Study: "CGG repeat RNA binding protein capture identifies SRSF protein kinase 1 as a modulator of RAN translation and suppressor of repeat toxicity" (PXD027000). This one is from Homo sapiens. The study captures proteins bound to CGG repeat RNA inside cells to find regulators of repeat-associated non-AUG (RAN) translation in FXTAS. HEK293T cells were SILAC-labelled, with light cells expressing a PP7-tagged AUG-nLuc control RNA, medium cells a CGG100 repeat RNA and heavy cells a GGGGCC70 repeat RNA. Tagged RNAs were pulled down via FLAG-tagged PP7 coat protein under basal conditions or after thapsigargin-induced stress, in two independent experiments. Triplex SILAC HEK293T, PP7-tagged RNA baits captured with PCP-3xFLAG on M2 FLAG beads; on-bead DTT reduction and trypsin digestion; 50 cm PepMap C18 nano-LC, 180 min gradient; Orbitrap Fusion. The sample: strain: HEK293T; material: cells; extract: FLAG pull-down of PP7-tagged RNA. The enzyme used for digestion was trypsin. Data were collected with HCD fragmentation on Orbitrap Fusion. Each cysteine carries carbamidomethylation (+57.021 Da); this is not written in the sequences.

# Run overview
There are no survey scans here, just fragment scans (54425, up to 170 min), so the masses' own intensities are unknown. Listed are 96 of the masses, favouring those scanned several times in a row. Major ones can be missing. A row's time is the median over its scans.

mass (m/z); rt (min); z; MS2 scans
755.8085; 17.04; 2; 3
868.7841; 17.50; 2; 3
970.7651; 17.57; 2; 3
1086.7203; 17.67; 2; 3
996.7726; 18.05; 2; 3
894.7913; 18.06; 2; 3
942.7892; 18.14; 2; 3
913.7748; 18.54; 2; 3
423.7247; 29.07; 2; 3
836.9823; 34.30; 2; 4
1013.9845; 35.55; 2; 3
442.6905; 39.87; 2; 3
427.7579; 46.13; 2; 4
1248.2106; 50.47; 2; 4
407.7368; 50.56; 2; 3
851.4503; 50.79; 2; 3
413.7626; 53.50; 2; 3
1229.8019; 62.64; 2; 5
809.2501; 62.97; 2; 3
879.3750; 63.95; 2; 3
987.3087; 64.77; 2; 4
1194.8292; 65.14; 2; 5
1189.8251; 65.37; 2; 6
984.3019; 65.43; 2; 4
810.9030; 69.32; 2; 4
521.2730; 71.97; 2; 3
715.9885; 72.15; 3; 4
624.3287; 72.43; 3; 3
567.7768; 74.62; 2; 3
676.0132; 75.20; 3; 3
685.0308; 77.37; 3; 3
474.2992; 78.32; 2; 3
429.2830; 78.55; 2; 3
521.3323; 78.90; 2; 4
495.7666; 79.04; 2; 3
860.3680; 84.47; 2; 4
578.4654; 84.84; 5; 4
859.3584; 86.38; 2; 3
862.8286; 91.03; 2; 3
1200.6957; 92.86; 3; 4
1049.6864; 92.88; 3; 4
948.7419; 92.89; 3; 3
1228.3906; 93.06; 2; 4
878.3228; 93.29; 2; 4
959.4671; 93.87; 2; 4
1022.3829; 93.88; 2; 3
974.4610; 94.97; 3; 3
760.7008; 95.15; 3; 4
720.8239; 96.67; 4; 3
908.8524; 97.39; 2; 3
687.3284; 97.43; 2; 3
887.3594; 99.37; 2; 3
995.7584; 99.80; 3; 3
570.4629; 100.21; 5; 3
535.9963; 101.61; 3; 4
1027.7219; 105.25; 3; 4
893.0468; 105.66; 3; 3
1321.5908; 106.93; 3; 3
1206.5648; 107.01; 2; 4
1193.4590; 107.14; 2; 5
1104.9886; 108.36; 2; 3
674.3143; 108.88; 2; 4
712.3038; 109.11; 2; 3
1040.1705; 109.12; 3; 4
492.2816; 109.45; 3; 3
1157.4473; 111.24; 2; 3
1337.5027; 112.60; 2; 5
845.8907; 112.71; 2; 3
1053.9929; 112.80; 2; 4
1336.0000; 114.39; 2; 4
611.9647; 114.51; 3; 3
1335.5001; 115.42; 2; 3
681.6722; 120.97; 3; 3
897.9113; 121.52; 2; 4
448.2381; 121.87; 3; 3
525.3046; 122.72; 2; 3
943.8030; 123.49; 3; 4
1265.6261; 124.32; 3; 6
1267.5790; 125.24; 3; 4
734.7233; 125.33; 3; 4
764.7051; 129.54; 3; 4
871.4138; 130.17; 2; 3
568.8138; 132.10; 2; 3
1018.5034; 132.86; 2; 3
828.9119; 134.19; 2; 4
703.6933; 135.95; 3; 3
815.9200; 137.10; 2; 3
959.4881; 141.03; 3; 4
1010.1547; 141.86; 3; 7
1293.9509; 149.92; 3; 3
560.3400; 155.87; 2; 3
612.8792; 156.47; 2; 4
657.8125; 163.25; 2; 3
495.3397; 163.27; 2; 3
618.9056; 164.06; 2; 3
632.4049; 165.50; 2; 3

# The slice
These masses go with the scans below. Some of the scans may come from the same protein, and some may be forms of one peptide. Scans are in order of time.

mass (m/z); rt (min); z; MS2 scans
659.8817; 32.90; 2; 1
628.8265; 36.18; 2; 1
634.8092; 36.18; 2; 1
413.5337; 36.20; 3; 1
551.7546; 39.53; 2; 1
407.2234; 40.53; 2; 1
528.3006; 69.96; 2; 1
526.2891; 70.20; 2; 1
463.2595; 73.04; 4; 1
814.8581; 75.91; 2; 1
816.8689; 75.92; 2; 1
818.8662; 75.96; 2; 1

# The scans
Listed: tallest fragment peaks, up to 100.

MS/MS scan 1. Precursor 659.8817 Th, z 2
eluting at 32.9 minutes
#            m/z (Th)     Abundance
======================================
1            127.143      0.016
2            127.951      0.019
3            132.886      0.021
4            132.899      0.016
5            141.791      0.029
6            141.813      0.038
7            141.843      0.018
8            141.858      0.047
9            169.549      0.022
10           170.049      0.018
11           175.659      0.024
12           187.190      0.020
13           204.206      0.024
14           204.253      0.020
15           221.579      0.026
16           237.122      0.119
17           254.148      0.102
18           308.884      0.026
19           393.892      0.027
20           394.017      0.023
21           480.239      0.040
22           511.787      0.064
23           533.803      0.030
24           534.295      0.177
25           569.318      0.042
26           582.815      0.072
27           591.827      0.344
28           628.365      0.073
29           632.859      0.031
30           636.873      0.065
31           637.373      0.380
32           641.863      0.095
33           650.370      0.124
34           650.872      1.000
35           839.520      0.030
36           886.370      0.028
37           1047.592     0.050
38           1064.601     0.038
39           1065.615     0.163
Peaks accounted for:
237.122	b2-NH3
254.148	b2
480.239	b4
534.295	b9++
650.872	parent-H2O++
839.520	y7
1065.615	y9
ID: SR(+10)PETGR(+10)PR(+10)PK(+8)
How sure: 55%

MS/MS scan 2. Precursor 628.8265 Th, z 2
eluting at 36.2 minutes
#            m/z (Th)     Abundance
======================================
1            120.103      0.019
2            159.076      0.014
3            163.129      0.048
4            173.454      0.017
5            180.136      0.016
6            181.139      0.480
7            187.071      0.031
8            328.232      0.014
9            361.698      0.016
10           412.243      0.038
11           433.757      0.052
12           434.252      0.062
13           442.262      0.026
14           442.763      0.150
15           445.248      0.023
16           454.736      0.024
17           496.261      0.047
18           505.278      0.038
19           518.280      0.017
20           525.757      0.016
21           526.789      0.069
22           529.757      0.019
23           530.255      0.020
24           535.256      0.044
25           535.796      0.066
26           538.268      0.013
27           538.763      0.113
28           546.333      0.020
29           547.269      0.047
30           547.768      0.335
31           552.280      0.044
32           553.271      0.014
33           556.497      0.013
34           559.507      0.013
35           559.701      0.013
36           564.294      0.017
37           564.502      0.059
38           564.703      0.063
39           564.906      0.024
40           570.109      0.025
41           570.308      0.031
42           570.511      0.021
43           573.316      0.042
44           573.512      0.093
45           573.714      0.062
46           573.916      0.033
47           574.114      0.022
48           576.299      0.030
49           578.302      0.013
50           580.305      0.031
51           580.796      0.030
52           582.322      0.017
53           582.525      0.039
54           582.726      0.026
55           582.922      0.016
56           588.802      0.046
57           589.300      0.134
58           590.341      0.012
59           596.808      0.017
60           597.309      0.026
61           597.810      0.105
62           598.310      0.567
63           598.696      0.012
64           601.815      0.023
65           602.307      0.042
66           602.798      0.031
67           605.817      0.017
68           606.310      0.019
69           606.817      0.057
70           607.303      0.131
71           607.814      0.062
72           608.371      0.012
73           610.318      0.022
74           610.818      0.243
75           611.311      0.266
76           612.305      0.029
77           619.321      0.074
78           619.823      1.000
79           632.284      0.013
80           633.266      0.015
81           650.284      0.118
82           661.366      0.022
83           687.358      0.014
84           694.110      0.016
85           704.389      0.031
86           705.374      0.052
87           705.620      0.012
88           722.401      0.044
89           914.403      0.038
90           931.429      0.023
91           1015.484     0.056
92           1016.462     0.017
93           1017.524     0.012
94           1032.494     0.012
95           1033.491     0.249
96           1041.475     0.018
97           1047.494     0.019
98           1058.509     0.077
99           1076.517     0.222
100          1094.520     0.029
Peaks accounted for:
159.076	a2
163.129	y1-H2O
181.139	y1
187.071	b2
361.698	y5++
433.757	y6-H2O++
434.252	y6-NH3++
442.763	y6++
526.789	y8-H2O++
529.757	b9-H2O++
530.255	b9-NH3++
535.256	b5
535.796	y8++
538.763	b9++
590.341	y4-NH3
619.823	parent-H2O++
650.284	b6
704.389	y5-H2O
705.374	y5-NH3
722.401	y5
914.403	b8
1058.509	b9-H2O
1076.517	b9
ID: GEADR(+6)DTYR(+6)R(+6)
How sure: 98%

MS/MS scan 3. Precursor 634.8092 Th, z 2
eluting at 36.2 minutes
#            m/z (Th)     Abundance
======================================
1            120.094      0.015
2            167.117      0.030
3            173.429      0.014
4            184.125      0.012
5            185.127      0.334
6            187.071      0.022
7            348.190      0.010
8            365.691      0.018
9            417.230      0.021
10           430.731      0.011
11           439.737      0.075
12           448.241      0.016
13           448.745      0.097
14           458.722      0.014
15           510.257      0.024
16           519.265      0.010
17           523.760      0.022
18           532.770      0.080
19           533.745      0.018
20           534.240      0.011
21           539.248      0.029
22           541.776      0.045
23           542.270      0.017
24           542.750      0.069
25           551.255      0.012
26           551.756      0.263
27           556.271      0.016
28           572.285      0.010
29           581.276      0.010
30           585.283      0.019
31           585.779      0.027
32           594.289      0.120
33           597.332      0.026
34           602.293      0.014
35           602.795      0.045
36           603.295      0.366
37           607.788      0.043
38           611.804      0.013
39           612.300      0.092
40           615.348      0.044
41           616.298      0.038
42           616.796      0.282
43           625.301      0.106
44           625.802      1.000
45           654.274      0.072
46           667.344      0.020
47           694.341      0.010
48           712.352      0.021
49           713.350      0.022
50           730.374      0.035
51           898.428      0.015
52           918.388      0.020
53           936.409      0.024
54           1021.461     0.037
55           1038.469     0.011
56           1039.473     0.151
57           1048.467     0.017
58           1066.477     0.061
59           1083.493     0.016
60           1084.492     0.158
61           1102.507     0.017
Relative to scan 2, this peptide measures about 11.97 Da heavier. The peaks in common include that scan's b2. Shifted by that mass, divided by the ion's charge: scan 2's y6++ to 448.745, y8++ to 541.776.
Peaks accounted for:
167.117	y1-H2O
185.127	y1
187.071	b2
365.691	y5++
439.737	y6-H2O++
448.745	y6++
532.770	y8-H2O++
533.745	b9-H2O++
534.240	b9-NH3++
539.248	b5
541.776	y8++
542.750	b9++
597.332	y4-H2O
615.348	y4
625.802	parent-H2O++
654.274	b6
713.350	y5-NH3
730.374	y5
918.388	b8
1066.477	b9-H2O
1084.492	b9
ID: GEADR(+10)DTYR(+10)R(+10)
How sure: 99%

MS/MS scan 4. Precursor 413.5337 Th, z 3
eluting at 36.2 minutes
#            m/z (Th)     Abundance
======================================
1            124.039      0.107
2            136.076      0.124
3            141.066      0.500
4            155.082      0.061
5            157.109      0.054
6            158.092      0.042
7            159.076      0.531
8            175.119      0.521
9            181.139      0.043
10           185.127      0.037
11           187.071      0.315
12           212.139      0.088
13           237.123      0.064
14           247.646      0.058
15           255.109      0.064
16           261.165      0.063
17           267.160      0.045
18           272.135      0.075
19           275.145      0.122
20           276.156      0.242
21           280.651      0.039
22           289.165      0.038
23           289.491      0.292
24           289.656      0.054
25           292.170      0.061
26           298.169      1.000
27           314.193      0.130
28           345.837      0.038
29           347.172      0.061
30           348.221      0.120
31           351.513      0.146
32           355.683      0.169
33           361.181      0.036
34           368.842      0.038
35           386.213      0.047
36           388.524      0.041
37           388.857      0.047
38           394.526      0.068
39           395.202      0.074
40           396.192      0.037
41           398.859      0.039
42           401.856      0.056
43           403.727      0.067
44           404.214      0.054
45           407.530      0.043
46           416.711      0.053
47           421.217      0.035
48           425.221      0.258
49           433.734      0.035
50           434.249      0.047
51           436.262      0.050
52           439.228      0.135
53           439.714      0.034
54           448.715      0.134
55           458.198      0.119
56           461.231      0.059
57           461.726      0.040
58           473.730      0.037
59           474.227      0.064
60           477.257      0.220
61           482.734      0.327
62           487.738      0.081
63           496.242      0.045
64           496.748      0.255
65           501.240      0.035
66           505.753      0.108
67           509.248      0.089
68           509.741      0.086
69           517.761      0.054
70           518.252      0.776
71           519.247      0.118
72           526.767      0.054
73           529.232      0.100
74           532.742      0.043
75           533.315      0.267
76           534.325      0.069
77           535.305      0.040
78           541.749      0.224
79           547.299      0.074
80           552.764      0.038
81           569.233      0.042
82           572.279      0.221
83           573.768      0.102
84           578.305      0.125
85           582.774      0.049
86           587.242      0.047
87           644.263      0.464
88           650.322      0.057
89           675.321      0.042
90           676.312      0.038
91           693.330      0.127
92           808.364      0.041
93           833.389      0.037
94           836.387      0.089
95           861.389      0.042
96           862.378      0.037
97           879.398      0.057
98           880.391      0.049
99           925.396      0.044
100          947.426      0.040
Relative to scan 2, the neutral mass is about 18.06 Da lighter. The peaks in common include scan 2's b2. Moved by the same mass, divided by the ion's charge: that scan's y6++ to 433.734, y8++ to 526.767.
Peaks accounted for:
136.076	imm. Y
157.109	y1-H2O
158.092	y1-NH3
159.076	a2
175.119	y1
187.071	b2
247.646	y3++
272.135	int DR
289.165	y4-H2O++
289.656	y4-NH3++
298.169	y4++
314.193	y2-NH3
347.172	y5-NH3++
351.513	y8+++
355.683	y5++
394.526	y9+++
407.530	parent-H2O+++
421.217	int TYR
425.221	y6-NH3++
433.734	y6++
458.198	int ADRD
477.257	y3-NH3
482.734	y7-NH3++
501.240	a5
517.761	y8-H2O++
518.252	y8-NH3++
526.767	y8++
529.232	b5
532.742	b9++
578.305	y4-NH3
582.774	y9-NH3++
644.263	b6
693.330	y5-NH3
ID: GEADRDTYRR
How sure: 99%

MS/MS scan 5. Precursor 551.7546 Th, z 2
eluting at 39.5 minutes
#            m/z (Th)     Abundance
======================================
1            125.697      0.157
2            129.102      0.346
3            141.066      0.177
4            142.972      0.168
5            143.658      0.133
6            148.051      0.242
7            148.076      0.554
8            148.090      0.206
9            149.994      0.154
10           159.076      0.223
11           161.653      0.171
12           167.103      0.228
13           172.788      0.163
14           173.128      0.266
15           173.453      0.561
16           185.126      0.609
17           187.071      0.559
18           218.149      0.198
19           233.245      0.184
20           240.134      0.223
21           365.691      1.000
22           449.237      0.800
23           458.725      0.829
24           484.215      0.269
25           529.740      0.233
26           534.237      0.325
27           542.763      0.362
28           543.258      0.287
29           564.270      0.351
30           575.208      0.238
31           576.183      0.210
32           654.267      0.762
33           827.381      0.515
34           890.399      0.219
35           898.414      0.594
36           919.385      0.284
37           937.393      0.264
Relative to scan 3, this peptide measures about 166.11 Da lighter. The peaks in common include that scan's b2, b6 and y1. Shifted by that mass, divided by the ion's charge: scan 3's y4 to 449.237 (y3 here), y5 to 564.270 (y4 here), y6++ to 365.691 (y5++ here), y8++ to 458.725 (y7++ here).
Peaks accounted for:
159.076	a2
185.126	y1
187.071	b2
365.691	y5++
449.237	y3
458.725	y7++
564.270	y4
654.267	b6
827.381	y6-H2O
898.414	y7-H2O
ID: GEADR(+10)DTYR(+10)
How sure: 99%

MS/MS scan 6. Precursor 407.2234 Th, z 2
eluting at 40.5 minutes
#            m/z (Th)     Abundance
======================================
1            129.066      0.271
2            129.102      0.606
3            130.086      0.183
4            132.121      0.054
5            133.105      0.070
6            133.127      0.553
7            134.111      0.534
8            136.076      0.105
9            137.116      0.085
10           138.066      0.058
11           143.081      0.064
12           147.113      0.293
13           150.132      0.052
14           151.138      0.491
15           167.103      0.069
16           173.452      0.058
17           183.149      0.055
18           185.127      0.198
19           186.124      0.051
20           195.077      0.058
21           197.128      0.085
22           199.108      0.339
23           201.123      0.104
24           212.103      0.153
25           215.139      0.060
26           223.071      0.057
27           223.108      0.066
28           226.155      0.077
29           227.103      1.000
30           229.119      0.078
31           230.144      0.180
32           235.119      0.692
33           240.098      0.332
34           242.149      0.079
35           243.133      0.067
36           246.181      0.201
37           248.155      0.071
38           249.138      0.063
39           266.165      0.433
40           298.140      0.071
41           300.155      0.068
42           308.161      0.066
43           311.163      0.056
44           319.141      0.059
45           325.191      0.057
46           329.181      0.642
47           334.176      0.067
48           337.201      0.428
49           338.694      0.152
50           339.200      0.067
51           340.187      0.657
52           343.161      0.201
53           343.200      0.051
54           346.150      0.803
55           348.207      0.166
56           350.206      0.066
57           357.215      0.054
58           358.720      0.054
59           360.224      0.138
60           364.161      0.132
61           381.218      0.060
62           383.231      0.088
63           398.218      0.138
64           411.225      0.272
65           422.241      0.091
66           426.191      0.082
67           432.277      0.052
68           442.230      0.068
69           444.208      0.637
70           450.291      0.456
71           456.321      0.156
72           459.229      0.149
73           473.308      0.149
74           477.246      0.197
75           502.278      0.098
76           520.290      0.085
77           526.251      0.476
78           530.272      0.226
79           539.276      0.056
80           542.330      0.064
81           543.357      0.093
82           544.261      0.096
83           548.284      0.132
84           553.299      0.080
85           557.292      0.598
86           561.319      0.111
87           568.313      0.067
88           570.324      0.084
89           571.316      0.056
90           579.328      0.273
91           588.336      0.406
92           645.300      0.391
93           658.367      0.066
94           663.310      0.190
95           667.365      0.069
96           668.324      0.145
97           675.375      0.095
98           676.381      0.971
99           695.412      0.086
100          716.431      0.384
Peaks accounted for:
133.127	y1-H2O
134.111	y1-NH3
151.138	y1
235.119	b2
248.155	y2-H2O
249.138	y2-NH3
266.165	y2
300.155	int LAD
337.201	y3
338.694	y6++
340.187	int PEL
346.150	b3-H2O
364.161	b3
398.218	parent-H2O++
411.225	int PELA
432.277	y4-H2O
477.246	b4
520.290	a5
526.251	int PELAD
530.272	b5-H2O
548.284	b5
561.319	y5-H2O
579.328	y5
645.300	b6-H2O
658.367	y6-H2O
663.310	b6
676.381	y6
ID: HPELADK(+4)
How sure: 99%

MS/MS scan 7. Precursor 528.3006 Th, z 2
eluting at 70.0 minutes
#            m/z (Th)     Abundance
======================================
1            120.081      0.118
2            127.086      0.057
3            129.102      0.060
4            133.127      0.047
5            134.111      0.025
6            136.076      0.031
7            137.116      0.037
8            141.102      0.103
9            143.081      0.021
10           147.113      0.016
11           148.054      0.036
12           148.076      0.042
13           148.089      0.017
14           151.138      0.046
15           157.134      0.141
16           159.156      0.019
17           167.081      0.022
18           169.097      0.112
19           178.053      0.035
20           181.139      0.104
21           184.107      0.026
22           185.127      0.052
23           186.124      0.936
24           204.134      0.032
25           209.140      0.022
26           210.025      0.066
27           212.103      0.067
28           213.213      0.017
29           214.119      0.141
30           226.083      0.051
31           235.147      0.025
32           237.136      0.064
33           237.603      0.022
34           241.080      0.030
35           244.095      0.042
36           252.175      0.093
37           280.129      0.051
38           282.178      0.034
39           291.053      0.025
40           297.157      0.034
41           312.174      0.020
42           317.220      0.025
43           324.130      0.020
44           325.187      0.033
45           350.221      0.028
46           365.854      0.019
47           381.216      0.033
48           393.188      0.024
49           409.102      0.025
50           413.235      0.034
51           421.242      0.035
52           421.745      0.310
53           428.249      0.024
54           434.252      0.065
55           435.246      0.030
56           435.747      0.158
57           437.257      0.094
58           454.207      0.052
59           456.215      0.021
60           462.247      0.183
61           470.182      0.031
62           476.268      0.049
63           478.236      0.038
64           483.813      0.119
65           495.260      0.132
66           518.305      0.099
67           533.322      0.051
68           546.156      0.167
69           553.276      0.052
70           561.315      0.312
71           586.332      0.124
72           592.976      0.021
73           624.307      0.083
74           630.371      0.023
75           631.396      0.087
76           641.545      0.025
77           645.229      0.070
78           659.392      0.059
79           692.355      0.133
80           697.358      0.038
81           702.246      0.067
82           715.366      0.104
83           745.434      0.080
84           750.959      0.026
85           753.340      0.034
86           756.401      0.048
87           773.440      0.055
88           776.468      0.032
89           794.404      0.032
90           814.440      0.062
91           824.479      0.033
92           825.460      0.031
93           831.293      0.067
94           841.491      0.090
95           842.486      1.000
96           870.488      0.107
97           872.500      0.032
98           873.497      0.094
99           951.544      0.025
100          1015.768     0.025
Peaks accounted for:
133.127	y1-H2O
134.111	y1-NH3
151.138	y1
186.124	a2
214.119	b2
282.178	y2
325.187	int PNL
350.221	int LHV
413.235	y7-NH3++
421.745	y7++
462.247	int PNLH
518.305	y4
561.315	int PNLHV
631.396	y5
692.355	int PNLHVM
745.434	y6
825.460	y7-NH3
842.486	y7
ID: NVPNLHVMK(+4)
How sure: 99%

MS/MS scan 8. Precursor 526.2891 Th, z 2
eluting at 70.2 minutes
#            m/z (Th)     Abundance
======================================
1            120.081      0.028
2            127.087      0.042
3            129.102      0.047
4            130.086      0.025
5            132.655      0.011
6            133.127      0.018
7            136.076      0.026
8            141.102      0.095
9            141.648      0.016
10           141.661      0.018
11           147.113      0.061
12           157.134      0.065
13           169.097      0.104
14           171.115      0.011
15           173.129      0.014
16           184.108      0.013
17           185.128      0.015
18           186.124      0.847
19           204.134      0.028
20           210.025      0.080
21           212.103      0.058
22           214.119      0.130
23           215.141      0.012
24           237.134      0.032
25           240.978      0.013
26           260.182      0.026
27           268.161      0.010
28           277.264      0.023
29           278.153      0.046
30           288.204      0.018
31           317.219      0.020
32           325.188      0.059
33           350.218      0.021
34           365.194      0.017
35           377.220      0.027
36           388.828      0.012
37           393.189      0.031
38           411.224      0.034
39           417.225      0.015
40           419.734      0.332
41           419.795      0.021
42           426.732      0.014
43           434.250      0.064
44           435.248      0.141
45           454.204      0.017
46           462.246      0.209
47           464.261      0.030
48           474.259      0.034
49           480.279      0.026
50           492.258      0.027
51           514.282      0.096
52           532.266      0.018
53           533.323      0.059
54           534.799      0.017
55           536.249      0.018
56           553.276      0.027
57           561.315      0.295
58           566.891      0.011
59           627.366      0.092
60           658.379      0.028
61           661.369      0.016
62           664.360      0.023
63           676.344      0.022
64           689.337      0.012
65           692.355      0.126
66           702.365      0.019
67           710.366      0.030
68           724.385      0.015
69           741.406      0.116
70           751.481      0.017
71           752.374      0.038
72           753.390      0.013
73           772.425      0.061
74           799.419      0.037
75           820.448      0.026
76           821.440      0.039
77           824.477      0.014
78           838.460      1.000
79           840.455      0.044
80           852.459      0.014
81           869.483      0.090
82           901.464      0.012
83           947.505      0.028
Relative to scan 7, the neutral mass is about 4.02 Da lighter. The peaks in common include that scan's b2. Shifted by that mass: scan 7's y1 to 147.113, y2 to 278.153, y4 to 514.282, y5 to 627.366, y6 to 741.406.
Peaks accounted for:
129.102	y1-H2O
130.086	y1-NH3
147.113	y1
184.108	int PN-CO
186.124	a2
212.103	int PN
214.119	b2
237.134	int HV
278.153	y2
325.188	int PNL
350.218	int LHV
365.194	int NLH
377.220	y3
411.224	y7-NH3++
419.734	y7++
462.246	int PNLH
464.261	int NLHV
514.282	y4
561.315	int PNLHV
627.366	y5
692.355	int PNLHVM
724.385	y6-NH3
741.406	y6
821.440	y7-NH3
838.460	y7
ID: NVPNLHVMK
How sure: 99%

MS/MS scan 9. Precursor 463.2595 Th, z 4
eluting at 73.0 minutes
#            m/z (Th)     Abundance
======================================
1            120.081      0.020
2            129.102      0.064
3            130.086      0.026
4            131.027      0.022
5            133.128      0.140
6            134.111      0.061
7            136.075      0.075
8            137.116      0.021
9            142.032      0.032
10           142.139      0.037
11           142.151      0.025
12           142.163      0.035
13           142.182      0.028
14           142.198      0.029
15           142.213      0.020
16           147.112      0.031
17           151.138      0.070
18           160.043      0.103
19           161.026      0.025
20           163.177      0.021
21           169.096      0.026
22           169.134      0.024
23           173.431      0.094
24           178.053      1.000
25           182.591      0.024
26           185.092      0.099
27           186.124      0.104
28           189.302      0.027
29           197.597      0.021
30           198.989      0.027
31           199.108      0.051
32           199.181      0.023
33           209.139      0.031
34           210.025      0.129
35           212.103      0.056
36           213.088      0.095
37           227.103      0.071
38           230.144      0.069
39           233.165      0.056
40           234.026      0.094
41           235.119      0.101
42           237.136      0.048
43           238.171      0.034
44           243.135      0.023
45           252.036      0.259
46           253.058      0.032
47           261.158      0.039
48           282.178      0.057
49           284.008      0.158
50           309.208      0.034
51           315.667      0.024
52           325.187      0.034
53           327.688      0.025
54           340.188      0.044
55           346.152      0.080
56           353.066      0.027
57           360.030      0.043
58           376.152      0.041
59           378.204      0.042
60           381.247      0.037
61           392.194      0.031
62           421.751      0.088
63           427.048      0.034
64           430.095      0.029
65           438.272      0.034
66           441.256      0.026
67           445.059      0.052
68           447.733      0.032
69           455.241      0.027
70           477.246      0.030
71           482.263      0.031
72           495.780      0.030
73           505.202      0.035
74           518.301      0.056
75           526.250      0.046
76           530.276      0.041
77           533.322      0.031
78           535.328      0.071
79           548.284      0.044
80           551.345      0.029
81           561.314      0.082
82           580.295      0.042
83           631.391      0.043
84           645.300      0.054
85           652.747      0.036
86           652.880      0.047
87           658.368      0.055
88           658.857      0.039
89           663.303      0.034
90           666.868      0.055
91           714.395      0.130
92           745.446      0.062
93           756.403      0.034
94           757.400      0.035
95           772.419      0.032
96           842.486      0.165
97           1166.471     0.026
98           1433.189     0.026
Against scan 7, this peptide measures about 794.42 Da heavier. Shared peaks include scan 7's y1, y2, y4, y5, y7 and y7++.
Peaks accounted for:
133.128	y1-H2O
134.111	y1-NH3
151.138	y1
235.119	b2
282.178	y2
346.152	b3-H2O
381.247	y3
421.751	y7++
455.241	b8++
477.246	b4
518.301	y4
530.276	b5-H2O
548.284	b5
631.391	y5
645.300	b6-H2O
663.303	b6
666.868	b12++
842.486	y7
ID: HPELADK(+4)NVPNLHVMK(+4)
How sure: 99%

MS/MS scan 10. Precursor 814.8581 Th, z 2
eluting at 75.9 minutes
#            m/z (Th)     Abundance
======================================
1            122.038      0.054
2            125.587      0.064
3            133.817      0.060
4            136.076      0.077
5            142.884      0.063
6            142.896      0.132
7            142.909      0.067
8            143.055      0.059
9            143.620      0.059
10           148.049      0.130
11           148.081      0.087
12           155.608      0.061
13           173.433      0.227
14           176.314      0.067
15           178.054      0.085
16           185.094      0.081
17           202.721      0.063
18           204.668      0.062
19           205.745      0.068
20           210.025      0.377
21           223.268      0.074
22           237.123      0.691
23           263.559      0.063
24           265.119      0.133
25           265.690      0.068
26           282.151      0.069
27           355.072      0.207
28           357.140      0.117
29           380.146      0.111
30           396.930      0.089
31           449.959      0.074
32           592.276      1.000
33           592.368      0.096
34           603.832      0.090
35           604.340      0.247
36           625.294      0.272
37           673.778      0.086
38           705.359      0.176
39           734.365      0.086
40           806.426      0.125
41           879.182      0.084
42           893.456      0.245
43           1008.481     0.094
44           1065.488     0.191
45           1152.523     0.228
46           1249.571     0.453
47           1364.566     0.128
Peaks accounted for:
136.076	imm. Y
185.094	int PS
237.123	a2
265.119	b2
357.140	int DPSG
380.146	b3
592.276	y5
625.294	y12++
705.359	y6
893.456	y8
1008.481	y9
1065.488	y10
1152.523	y11
1249.571	y12
ID: TYDPSGDSTLPTCSK
How sure: 99%

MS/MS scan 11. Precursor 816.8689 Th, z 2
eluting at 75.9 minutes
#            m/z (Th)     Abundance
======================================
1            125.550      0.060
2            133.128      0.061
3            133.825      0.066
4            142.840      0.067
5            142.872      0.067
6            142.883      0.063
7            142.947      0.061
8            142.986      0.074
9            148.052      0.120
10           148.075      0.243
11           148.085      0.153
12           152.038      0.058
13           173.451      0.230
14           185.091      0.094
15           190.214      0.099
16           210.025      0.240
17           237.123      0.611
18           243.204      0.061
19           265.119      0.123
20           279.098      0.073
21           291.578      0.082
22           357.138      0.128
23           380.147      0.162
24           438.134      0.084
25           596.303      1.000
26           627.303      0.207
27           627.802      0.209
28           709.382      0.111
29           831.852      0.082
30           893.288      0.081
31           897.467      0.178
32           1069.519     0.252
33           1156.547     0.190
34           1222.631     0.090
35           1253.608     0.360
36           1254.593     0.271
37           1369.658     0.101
Relative to scan 10, the neutral mass is about 4.02 Da heavier. Shared peaks include that scan's b2 and b3. Moved by the same mass: that scan's y5 to 596.303, y6 to 709.382, y8 to 897.467, y10 to 1069.519, y11 to 1156.547.
Peaks accounted for:
133.128	y1-H2O
185.091	int PS
237.123	a2
265.119	b2
279.098	int YD
380.147	b3
596.303	y5
627.303	y12++
627.802	y12++ isotope
709.382	y6
897.467	y8
1069.519	y10
1156.547	y11
1253.608	y12
ID: TYDPSGDSTLPTCSK(+4)
How sure: 99%

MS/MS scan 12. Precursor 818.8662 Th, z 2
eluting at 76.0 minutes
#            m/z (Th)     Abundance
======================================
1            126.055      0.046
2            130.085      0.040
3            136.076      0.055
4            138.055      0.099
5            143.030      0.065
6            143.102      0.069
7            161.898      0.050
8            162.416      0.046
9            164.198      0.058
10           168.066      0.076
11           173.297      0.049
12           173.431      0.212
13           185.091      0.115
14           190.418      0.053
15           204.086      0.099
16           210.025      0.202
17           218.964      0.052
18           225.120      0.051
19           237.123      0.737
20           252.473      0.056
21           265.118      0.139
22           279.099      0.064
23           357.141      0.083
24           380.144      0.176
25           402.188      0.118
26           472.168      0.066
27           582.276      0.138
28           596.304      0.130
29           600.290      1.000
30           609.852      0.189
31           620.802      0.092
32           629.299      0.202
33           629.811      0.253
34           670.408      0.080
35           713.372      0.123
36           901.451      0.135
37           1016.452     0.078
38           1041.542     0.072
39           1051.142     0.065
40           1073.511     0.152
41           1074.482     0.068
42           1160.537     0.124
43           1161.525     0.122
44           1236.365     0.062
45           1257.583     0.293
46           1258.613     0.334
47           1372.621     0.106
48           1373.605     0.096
Compared with scan 10, this peptide measures about 8.02 Da heavier. Shared peaks include scan 10's b2 and b3. Moved by the same mass: that scan's y5 to 600.290, y6 to 713.372, y10 to 1073.511, y11 to 1160.537, y12 to 1257.583.
Peaks accounted for:
136.076	imm. Y
185.091	int PS
237.123	a2
265.118	b2
279.099	int YD
357.141	int DPSG
380.144	b3
402.188	y3
582.276	y5-H2O
600.290	y5
629.299	y12++
713.372	y6
901.451	y8
1073.511	y10
1160.537	y11
1257.583	y12
1372.621	y13
ID: TYDPSGDSTLPTCSK(+8)
How sure: 99%

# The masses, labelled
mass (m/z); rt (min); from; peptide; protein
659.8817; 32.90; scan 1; SR(+10)PETGR(+10)PR(+10)PK(+8) (uncertain); RPS10 (or a close relative), if the peptide is right
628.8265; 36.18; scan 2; GEADR(+6)DTYR(+6)R(+6); RPS10
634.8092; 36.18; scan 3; GEADR(+10)DTYR(+10)R(+10); RPS10
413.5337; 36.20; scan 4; GEADRDTYRR; RPS10
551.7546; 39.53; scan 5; GEADR(+10)DTYR(+10); RPS10
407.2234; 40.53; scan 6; HPELADK(+4); RPS10 (or a close relative)
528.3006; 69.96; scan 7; NVPNLHVMK(+4); RPS10 (or a close relative)
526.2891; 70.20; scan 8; NVPNLHVMK; RPS10 (or a close relative)
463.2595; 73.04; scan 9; HPELADK(+4)NVPNLHVMK(+4); RPS10 (or a close relative)
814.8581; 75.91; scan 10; TYDPSGDSTLPTCSK; NOP58
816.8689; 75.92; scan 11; TYDPSGDSTLPTCSK(+4); NOP58
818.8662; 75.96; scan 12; TYDPSGDSTLPTCSK(+8); NOP58

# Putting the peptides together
- Scans 2, 3, 4, 5, 6, 7, 8 and 9: 5 peptides of Small ribosomal subunit protein eS10 (RPS10, P46783). These scans cover residues 32-47 and 120-129 of its 165 residues. 3 of the peptides could also come from a close relative. Scan 1 may belong here too.